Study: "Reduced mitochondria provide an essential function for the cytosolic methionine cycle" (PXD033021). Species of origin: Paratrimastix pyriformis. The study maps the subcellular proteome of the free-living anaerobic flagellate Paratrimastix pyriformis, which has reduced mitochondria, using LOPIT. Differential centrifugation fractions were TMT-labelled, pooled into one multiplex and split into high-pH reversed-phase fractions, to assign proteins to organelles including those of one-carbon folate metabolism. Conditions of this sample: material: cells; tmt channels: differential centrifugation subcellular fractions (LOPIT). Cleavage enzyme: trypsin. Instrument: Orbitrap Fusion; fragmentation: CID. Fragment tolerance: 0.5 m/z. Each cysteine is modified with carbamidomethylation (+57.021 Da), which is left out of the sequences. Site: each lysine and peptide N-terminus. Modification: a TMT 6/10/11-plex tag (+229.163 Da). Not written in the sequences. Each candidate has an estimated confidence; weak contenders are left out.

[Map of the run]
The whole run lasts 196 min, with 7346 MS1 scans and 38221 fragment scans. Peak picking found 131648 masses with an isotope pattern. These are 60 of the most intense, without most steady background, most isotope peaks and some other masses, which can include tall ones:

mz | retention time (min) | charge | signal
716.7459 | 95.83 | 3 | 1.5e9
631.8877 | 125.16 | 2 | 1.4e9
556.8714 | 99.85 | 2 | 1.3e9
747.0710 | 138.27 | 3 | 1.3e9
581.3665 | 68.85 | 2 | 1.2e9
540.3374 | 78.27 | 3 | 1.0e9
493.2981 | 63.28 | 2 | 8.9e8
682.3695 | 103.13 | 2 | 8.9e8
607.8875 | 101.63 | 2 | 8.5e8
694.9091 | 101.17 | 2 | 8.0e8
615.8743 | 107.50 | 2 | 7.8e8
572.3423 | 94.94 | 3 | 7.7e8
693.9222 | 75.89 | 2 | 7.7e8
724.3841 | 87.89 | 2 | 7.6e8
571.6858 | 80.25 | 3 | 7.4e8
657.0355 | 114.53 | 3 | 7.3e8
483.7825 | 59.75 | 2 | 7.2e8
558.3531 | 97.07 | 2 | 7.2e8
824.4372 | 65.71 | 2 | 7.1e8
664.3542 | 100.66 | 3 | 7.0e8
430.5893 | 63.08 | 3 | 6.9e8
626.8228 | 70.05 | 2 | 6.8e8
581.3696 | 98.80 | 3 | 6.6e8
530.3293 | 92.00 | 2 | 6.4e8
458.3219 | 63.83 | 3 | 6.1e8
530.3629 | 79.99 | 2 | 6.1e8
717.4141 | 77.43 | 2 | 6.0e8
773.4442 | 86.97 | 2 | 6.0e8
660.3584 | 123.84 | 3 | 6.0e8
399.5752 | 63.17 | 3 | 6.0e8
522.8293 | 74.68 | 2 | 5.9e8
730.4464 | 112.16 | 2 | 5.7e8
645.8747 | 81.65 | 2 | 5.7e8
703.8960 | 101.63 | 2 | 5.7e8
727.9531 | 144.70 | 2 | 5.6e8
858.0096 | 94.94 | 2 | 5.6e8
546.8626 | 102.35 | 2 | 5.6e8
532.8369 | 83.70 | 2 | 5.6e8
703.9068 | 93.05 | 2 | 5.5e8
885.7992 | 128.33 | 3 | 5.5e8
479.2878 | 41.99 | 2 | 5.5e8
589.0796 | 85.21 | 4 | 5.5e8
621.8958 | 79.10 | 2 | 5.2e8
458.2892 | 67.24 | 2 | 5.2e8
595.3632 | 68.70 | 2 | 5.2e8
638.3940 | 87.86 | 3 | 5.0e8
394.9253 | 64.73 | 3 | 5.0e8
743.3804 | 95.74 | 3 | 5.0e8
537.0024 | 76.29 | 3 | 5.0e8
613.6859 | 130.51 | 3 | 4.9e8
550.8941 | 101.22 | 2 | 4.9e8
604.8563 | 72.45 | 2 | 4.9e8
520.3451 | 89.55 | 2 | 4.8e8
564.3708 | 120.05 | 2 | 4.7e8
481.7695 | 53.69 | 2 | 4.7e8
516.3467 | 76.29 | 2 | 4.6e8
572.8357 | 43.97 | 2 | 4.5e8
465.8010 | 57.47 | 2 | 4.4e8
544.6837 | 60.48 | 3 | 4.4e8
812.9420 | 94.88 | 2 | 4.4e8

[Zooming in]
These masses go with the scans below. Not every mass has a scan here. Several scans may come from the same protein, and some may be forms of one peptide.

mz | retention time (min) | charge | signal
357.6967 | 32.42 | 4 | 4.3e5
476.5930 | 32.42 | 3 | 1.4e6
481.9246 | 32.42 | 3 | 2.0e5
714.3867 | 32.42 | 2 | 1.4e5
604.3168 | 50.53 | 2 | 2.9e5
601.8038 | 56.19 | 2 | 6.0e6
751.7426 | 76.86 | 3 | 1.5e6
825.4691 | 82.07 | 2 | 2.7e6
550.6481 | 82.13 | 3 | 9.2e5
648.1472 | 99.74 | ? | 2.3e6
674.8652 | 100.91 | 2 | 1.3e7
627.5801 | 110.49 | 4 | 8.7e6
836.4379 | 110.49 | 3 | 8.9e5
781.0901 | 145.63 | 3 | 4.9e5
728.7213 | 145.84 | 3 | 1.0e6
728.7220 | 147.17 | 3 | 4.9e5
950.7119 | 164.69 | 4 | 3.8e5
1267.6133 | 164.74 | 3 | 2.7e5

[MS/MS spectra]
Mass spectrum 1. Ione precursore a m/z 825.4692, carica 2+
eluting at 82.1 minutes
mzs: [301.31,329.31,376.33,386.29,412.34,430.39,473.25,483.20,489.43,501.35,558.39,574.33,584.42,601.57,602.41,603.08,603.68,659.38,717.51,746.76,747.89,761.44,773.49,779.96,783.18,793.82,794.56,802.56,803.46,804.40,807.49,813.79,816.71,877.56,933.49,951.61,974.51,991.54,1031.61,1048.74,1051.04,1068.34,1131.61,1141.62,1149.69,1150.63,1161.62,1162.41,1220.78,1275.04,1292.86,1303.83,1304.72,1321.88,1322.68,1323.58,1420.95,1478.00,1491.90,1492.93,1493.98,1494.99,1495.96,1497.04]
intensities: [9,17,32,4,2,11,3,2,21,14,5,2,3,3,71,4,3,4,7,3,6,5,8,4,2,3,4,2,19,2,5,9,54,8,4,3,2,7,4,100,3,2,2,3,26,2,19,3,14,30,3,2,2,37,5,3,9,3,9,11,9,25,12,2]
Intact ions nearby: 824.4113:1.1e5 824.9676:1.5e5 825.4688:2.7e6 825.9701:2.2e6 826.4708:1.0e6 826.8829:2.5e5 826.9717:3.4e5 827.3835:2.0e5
Matched peaks: y1 +K = 376.33; y2 +I = 489.43; y4 +DI = 717.51; y5 +C = 877.56; y6 +N = 991.54; y7 +G = 1048.74; y8 +T = 1149.69; y9 +A = 1220.78; y10 +T = 1321.88; b1 +V = 329.31; b2 +T = 430.39; b3 +A = 501.35; b5 +TG = 659.38; b6 +N = 773.49; b7 +C = 933.49; b9 +DI = 1161.62; y6-NH3 = 974.51; y8-H2O = 1131.61; y10-H2O = 1303.83; b2-H2O = 412.34; b4-H2O = 584.42; a1 = 301.31; b4 or y3 = 602.41; p-H2O 2+ = 816.71; y8 M+1 = 1150.63; y10 M+1 = 1322.68
Best candidate: VTATGNCDIIK
Certainty: near certain

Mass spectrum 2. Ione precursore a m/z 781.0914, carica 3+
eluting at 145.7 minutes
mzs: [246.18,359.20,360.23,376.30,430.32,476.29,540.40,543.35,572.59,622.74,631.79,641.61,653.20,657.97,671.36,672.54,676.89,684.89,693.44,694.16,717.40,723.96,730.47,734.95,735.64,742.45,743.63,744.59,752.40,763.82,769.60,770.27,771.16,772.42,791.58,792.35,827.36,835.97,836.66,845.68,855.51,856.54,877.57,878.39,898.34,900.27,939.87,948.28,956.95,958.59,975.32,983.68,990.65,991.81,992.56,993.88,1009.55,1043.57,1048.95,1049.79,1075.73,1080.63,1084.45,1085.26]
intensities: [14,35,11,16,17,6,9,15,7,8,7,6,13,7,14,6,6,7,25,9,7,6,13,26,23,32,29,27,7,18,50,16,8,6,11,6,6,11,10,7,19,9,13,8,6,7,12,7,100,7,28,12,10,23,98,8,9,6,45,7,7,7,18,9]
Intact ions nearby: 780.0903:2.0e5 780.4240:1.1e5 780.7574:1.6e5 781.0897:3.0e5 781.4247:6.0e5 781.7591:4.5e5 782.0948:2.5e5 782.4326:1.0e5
Matched peaks: y2 +AR = 246.18; y3 +I = 359.20; y4 +A = 430.32; y5 +L = 543.35; y6 +Q = 671.36; y7 +A = 742.45; y8 +L = 855.51; y13 2+ = 723.96; b2 +FV = 476.29; b10 2+ = 693.44; b13 2+ +TLA = 835.97; b15 2+ +QL = 956.95; b17 2+ +AI = 1048.95; b11-H2O 2+ = 734.95; b12-H2O 2+ = 791.58; y3 M+1 = 360.23; y6 M+1 = 672.54; y8 M+1 = 856.54
Best candidate: FVMSNSFTNQTLAQLAIAR
Certainty: near certain

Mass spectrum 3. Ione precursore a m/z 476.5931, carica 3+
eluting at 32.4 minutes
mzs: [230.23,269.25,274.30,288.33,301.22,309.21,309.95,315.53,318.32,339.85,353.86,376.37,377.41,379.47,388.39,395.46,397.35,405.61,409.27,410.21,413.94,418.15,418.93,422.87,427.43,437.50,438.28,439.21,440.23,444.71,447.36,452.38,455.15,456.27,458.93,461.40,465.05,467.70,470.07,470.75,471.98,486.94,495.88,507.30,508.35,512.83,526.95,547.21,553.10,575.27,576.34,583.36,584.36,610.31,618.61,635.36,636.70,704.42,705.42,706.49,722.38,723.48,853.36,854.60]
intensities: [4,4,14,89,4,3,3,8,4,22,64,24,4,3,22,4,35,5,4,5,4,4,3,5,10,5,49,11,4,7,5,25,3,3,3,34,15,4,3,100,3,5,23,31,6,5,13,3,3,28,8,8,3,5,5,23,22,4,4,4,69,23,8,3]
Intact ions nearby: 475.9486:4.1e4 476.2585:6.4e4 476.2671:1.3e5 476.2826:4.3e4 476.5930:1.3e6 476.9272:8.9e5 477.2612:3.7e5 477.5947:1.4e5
Matched peaks: y1 +K = 376.37; y2 +M = 507.30; y3 +Q = 635.36; y4 +S = 722.38; y5 +M = 853.36; y5 2+ = 427.43; y6 2+ +H = 495.88; b1 +A = 301.22; b2 +H = 438.28; b3 +H = 575.27; b3 2+ = 288.33; b4 2+ +M = 353.86; b5 2+ +S = 397.35; b6 2+ +Q = 461.40; b7 2+ +M = 526.95; b5-H2O 2+ = 388.39; b6-H2O 2+ = 452.38; a2 = 410.21; p-H2O 3+ = 470.75; y1 M+1 = 377.41; b2 M+1 = 439.21; y2 M+1 = 508.35; b3 M+1 = 576.34; y4 M+1 = 723.48
Best candidate: AHHMSQMK
Certainty: near certain

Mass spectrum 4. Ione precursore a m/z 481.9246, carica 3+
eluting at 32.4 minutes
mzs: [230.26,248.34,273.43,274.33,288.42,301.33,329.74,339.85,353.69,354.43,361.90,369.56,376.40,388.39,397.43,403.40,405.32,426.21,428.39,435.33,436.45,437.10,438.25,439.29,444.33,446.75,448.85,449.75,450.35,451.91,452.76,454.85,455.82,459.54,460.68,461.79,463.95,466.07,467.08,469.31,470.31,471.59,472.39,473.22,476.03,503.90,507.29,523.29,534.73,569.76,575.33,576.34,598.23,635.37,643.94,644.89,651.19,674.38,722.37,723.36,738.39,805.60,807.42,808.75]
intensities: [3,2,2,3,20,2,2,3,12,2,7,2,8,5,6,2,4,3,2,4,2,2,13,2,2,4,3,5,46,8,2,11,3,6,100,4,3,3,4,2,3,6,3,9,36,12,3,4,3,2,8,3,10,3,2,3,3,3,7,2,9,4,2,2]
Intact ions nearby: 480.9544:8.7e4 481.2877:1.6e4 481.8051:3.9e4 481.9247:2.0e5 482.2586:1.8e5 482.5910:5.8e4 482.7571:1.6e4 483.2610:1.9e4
Against scan 3, this peptide measures about 15.99 Da heavier. Shared peaks include scan 3's b2, b3, b3 2+, b4 2+ and y1. Moved by the same mass, divided by the ion's charge: scan 3's b7 2+ to 534.73, y2 to 523.29, y4 to 738.39, y5 2+ to 435.33, y6 2+ to 503.90.
Matched peaks: y1 +K = 376.40; y2 +M[+15.9949] = 523.29; y4 +SQ = 738.39; y5 2+ +M = 435.33; y6 2+ +H = 503.90; b2 +AH = 438.25; b3 +H = 575.33; b3 2+ = 288.42; b4 2+ +M = 353.69; b7 2+ +SQM[+15.9949] = 534.73; p-H2O 3+ = 476.03; b2 M+1 = 439.29; b3 M+1 = 576.34
Best candidate: AHHMSQM[+15.9949]K
Certainty: toss-up
Runners-up: AHHM[+15.9949]SQMK (toss-up)
The doubt is over which residue is modified.

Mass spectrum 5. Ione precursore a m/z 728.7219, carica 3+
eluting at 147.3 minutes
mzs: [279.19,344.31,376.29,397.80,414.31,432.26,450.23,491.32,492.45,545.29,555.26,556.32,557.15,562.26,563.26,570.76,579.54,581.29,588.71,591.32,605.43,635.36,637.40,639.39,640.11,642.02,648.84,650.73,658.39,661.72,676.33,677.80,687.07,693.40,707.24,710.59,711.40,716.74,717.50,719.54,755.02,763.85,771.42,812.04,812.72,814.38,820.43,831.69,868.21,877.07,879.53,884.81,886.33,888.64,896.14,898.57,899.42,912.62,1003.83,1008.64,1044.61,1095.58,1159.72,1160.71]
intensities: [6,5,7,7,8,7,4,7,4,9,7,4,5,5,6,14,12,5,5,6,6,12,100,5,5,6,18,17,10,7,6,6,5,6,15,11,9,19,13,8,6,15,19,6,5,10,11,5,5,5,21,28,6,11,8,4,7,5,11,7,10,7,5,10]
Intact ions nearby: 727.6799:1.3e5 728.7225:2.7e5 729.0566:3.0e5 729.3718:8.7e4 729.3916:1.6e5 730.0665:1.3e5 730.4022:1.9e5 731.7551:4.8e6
Matched peaks: y4 = 432.26; y5 +L = 545.29; y6 +L = 658.39; y7 +I = 771.42; y9 +CI = 1044.61; y10 2+ +H = 591.32; y11 2+ +N[+0.9840] = 648.84; b3 +WIF = 676.33; b5 +PD = 888.64; b7 2+ +N[+0.9840]H = 570.76; b8 2+ +C = 650.73; b9 2+ +I = 707.24; b10 2+ +I = 763.85; b11 2+ +L = 820.43; b12 2+ +L = 877.07; b13 2+ +A = 912.62; y4-H2O = 414.31; y15 2+ or y8 = 884.81
Best candidate: WIFPDN[+0.9840]HCIILLAEGR
Certainty: near certain

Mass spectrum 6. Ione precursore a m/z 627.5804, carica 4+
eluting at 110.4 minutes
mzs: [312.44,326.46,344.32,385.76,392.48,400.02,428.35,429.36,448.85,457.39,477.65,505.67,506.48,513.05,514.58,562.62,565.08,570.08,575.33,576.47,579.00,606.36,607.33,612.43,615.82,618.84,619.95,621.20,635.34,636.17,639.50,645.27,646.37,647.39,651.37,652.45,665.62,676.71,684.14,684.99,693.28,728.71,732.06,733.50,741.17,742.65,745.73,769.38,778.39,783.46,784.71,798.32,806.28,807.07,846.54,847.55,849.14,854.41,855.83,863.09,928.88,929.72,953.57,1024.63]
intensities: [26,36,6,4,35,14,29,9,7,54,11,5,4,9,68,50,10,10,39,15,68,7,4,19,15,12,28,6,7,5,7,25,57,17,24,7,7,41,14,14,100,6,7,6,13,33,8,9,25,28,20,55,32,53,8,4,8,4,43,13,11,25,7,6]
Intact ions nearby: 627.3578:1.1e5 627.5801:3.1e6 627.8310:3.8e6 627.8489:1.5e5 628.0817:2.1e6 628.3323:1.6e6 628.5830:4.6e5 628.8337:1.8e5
Matched peaks: y4 = 428.35; y5 +F = 575.33; y6 +A = 646.37; y7 +H = 783.46; y7 2+ = 392.48; y8 2+ +L = 448.85; y9 +G = 953.57; y10 +A = 1024.63; y10 2+ = 513.05; y11 2+ +V = 562.62; y13 2+ +ID = 676.71; y14 2+ +E = 741.17; y16 2+ +DN = 855.83; y17 2+ +F = 928.88; b1 +N = 344.32; b4 +IGH = 651.37; b4 2+ = 326.46; b5 2+ +F = 400.02; b8 2+ +DNE = 579.00; b9 2+ +I = 635.34; b10 2+ +D = 693.28; b11 2+ +V = 742.65; b13 2+ +AG = 806.28; b14 2+ +L = 863.09; b16 3+ +HA = 645.27; y14-H2O 2+ = 732.06; y16-H2O 2+ = 846.54; b11-H2O 2+ = 733.50; b2 or b6 2+ = 457.39; y12 2+ or y17 3+ = 619.95; b12-NH3 2+ or b12-H2O 2+ = 769.38; y15 2+ or b5 = 798.32; y5 M+1 = 576.47; y6 M+1 = 647.39; b4 M+1 = 652.45
Best candidate: NIGHFDNEIDVAGLHAFPGVR
Certainty: near certain

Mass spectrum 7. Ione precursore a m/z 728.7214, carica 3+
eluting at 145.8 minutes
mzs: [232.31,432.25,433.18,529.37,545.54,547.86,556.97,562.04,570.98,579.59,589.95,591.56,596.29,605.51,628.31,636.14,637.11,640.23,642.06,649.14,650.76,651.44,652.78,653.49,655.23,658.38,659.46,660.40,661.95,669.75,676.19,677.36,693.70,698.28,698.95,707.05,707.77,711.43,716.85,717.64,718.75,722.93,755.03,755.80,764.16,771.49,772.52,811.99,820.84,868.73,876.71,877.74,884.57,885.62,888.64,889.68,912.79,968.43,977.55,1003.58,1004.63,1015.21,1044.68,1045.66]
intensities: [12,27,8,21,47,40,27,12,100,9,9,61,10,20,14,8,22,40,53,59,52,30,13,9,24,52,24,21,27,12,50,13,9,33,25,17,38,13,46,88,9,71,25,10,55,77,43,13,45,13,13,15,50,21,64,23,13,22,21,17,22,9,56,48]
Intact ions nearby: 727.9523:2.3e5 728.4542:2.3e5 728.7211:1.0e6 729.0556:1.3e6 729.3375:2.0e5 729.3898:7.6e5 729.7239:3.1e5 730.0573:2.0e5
Same precursor as scan 5. Shared peaks include that scan's b13 2+, y4, y5, y6, y7, y9, y10 2+ and y11 2+.
Matched peaks: y2 +GR = 232.31; y4 +AE = 432.25; y5 +L = 545.54; y6 +L = 658.38; y7 +I = 771.49; y8 +I = 884.57; y9 +C = 1044.68; y10 2+ +H = 591.56; y11 2+ +N[+0.9840] = 649.14; b2 +WI = 529.37; b5 +FPD = 888.64; b6 +N[+0.9840] = 1003.58; b7 2+ +H = 570.98; b8 2+ +C = 650.76; b9 2+ +I = 707.77; b10 2+ +I = 764.16; b11 2+ +L = 820.84; b13 2+ +LA = 912.79; y13 2+ or b10-H2O 2+ = 755.03; p-H2O 3+ = 722.93; y4 M+1 = 433.18; y6 M+1 = 659.46; y7 M+1 = 772.52; y8 M+1 = 885.62; b5 M+1 = 889.68
Best candidate: WIFPDN[+0.9840]HCIILLAEGR
Certainty: very likely

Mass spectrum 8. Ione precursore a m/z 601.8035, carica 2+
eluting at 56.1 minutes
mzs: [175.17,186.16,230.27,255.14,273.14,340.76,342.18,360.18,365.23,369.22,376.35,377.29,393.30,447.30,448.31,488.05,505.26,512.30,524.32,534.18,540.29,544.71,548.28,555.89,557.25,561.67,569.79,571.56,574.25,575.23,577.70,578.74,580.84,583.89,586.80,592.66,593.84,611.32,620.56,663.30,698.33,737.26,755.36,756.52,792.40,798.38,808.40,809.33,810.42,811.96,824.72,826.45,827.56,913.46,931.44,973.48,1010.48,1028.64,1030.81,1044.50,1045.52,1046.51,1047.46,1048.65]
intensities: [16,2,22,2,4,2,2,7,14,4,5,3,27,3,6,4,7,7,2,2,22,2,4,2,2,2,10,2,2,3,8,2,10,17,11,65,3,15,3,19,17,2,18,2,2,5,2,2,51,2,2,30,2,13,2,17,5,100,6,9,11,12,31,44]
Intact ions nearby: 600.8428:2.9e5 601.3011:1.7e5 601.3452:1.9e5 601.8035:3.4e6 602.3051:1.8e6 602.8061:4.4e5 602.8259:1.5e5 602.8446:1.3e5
Matched peaks: y1 +R = 175.17; y4 +ASD = 448.31; y5 +G = 505.26; y7 +AS = 663.30; y8 +F = 810.42; b1 +Y = 393.30; b2 +F = 540.29; b3 +A = 611.32; b4 +S = 698.33; b5 +G = 755.36; b6 +A = 826.45; b7 +S = 913.46; b8 +D = 1028.64; y2-NH3 = 273.14; y3-NH3 = 360.18; y6-H2O = 574.25; y6-NH3 = 575.23; y8-H2O = 792.40; b6-H2O = 808.40; b8-H2O = 1010.48; a1 = 365.23; a2 = 512.30; p-H2O 2+ = 592.66; b5 M+1 = 756.52; b6 M+1 = 827.56
Best candidate: YFASGASDR
Certainty: near certain

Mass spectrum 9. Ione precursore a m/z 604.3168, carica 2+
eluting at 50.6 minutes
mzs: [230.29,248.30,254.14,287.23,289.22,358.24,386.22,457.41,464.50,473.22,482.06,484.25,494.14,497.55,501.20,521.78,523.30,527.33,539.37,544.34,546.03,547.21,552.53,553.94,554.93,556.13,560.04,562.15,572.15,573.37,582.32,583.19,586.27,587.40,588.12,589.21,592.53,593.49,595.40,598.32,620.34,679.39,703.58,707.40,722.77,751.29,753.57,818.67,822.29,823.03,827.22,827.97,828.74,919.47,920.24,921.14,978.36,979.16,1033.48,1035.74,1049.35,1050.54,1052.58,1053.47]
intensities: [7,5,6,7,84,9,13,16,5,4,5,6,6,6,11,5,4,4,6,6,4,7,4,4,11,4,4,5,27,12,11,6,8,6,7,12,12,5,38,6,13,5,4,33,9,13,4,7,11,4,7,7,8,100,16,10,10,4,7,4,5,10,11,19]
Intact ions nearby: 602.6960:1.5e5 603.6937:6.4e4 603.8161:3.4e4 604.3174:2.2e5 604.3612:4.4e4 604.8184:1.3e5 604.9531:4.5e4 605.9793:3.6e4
Matched peaks: y3 +GGR = 289.22; y5 +PD = 501.20; y7 +YS = 751.29; y8 +A = 822.29; b1 +G = 287.23; b2 +V = 386.22; b3 +A = 457.41; b4 +Y = 620.34; b5 +S = 707.40; b7 +PD = 919.47; b9 +GG = 1033.48; y5-NH3 = 484.25; a2 = 358.24; a5 = 679.39; p-H2O 2+ = 595.40
Best candidate: GVAYSPDGGR
Certainty: near certain

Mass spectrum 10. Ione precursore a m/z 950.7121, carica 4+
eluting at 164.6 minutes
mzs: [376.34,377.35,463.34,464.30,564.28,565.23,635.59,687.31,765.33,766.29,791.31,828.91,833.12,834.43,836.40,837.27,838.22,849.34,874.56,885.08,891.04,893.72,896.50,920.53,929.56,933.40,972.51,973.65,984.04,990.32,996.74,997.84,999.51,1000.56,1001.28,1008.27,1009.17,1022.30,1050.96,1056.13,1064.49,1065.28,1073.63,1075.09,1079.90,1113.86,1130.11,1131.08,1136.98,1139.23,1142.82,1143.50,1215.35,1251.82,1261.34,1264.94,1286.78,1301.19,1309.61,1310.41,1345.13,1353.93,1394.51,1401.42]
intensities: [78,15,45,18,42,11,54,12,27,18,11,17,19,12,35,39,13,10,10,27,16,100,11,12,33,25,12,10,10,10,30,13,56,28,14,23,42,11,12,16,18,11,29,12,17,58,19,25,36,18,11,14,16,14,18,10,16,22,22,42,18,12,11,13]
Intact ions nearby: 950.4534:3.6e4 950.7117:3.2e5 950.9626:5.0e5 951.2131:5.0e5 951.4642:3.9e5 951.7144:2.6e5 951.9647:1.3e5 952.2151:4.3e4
Matched peaks: y1 +K = 376.34; y2 +S = 463.34; y3 +T = 564.28; y4 +A = 635.59; y6 +DV = 849.34; y7 +F = 996.74; y17 2+ = 972.51; y18 2+ +A = 1008.27; y24 2+ = 1286.78; y26 2+ +NN[+0.9840] = 1401.42; b5 = 765.33; b6 +A = 836.40; b7 +Y = 999.51; b17 2+ = 1009.17; b24 2+ = 1309.61; y2 M+1 = 464.30; y3 M+1 = 565.23; y7 M+1 = 997.84; b7 M+1 = 1000.56
Best candidate: FTTSVAYNN[+0.9840]GSGDQIACGAMDGAVSVFDVATSK
Certainty: likely
Runners-up: FTTSVAYN[+0.9840]NGSGDQIACGAMDGAVSVFDVATSK (long shot); FTTSVAYNNGSGDQ[+0.9840]IACGAMDGAVSVFDVATSK (long shot)
The doubt is over which residue is modified.

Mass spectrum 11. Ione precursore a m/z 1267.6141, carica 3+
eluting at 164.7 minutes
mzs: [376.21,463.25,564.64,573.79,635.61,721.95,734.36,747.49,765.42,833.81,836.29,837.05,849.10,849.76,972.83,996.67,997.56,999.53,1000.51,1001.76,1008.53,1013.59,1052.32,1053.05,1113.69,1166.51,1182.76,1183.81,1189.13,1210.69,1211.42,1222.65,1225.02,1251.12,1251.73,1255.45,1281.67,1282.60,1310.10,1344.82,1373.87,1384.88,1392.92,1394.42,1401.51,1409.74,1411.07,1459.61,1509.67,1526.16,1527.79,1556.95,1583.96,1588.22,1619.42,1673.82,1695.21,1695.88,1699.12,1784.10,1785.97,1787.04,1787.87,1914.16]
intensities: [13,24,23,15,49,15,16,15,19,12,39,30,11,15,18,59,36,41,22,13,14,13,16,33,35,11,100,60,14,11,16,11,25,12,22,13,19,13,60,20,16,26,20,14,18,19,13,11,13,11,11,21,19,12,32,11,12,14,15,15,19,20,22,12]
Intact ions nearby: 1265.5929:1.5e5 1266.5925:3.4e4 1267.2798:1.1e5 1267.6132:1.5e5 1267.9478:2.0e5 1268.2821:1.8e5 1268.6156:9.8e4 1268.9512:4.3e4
Matched peaks: y1 +K = 376.21; y2 +S = 463.25; y3 +T = 564.64; y4 +A = 635.61; y5 +V = 734.36; y6 +D = 849.76; y7 +F = 996.67; y9 +SV = 1182.76; y10 +V = 1281.67; y12 +GA = 1409.74; y16 = 1784.10; y17 2+ +C = 972.83; y26 2+ = 1401.51; b5 = 765.42; b6 +A = 836.29; b7 +Y = 999.53; b8 +N = 1113.69; b15 = 1785.97; b22 2+ = 1225.02; b5-H2O = 747.49; b9-H2O = 1210.69; b13-NH3 = 1527.79; b23-H2O 2+ = 1251.12; y7 M+1 = 997.56; b7 M+1 = 1000.51; y9 M+1 = 1183.81; y10 M+1 = 1282.60; b15 M+1 = 1787.04
Best candidate: FTTSVAYNN[+0.9840]GSGDQIACGAMDGAVSVFDVATSK via the M+1 peak
Certainty: likely
Runners-up: FTTSVAYNNGSGDQ[+0.9840]IACGAMDGAVSVFDVATSK via the M+1 peak (long shot); FTTSVAYN[+0.9840]NGSGDQIACGAMDGAVSVFDVATSK via the M+1 peak (long shot)

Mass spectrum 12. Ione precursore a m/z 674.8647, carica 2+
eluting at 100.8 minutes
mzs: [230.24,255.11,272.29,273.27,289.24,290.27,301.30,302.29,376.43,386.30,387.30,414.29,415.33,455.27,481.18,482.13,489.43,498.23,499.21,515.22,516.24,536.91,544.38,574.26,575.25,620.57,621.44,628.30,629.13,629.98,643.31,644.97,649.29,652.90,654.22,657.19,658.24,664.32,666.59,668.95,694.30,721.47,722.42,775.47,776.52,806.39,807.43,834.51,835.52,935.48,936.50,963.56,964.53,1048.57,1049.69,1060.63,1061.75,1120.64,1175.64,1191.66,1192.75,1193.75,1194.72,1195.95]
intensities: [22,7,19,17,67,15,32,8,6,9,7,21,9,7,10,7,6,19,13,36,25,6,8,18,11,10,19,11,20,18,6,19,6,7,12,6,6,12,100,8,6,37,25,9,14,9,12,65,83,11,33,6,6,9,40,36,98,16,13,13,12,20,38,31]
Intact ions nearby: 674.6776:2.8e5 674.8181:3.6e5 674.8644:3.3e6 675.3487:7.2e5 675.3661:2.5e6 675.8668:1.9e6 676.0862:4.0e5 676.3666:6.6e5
Matched peaks: y2 +NR = 289.24; y4 +PE = 515.22; y5 +L = 628.30; y6 +F = 775.47; y7 +C = 935.48; y8 +L = 1048.57; b1 +A = 301.30; b2 +L = 414.29; b3 +C = 574.26; b4 +F = 721.47; b5 +L = 834.51; b7 +PE = 1060.63; y4-NH3 = 498.23; a2 = 386.30
Best candidate: ALCFLPENR
Certainty: near certain

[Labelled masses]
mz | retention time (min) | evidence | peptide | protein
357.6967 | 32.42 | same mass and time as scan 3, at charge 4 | AHHMSQMK | Adenosylhomocysteinase (A0ABQ8UEP3)
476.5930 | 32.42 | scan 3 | AHHMSQMK | Adenosylhomocysteinase (A0ABQ8UEP3)
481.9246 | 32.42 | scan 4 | AHHMSQM[+15.9949]K (site uncertain) | Adenosylhomocysteinase (A0ABQ8UEP3)
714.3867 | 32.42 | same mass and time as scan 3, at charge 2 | AHHMSQMK | Adenosylhomocysteinase (A0ABQ8UEP3)
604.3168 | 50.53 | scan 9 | GVAYSPDGGR | WD repeat protein 61 (A0ABQ8UQR9)
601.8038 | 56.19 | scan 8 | YFASGASDR | WD repeat protein 61 (A0ABQ8UQR9)
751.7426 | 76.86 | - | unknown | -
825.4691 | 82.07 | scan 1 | VTATGNCDIIK | Adenosylhomocysteinase (A0ABQ8UEP3)
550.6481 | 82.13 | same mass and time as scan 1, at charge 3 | VTATGNCDIIK | Adenosylhomocysteinase (A0ABQ8UEP3)
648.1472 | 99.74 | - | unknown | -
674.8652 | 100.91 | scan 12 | ALCFLPENR | WD repeat protein 61 (A0ABQ8UQR9)
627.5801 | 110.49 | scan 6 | NIGHFDNEIDVAGLHAFPGVR | Adenosylhomocysteinase (A0ABQ8UEP3)
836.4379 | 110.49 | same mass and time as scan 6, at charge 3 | NIGHFDNEIDVAGLHAFPGVR | Adenosylhomocysteinase (A0ABQ8UEP3)
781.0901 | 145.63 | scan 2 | FVMSNSFTNQTLAQLAIAR | Adenosylhomocysteinase (A0ABQ8UEP3)
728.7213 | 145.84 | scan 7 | WIFPDN[+0.9840]HCIILLAEGR | Adenosylhomocysteinase (A0ABQ8UEP3)
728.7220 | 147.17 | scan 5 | WIFPDN[+0.9840]HCIILLAEGR | Adenosylhomocysteinase (A0ABQ8UEP3)
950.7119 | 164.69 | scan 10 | FTTSVAYNN[+0.9840]GSGDQIACGAMDGAVSVFDVATSK (site uncertain) | WD repeat protein 61 (A0ABQ8UQR9)
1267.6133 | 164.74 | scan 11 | FTTSVAYNN[+0.9840]GSGDQIACGAMDGAVSVFDVATSK via the M+1 peak (uncertain) | WD repeat protein 61 (A0ABQ8UQR9)

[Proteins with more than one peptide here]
- Scans 1, 2, 3, 4, 5, 6 and 7: 5 peptides of Adenosylhomocysteinase (PAPYR_7721, A0ABQ8UEP3). These scans cover residues 307-325, 332-352, 363-378 and 391-409 of its 466 residues.
- Scans 8, 9, 10, 11 and 12: 4 peptides of WD repeat protein 61 (PAPYR_2648, A0ABQ8UQR9). These scans cover residues 151-183, 197-205, 248-256 and 281-290 of its 305 residues.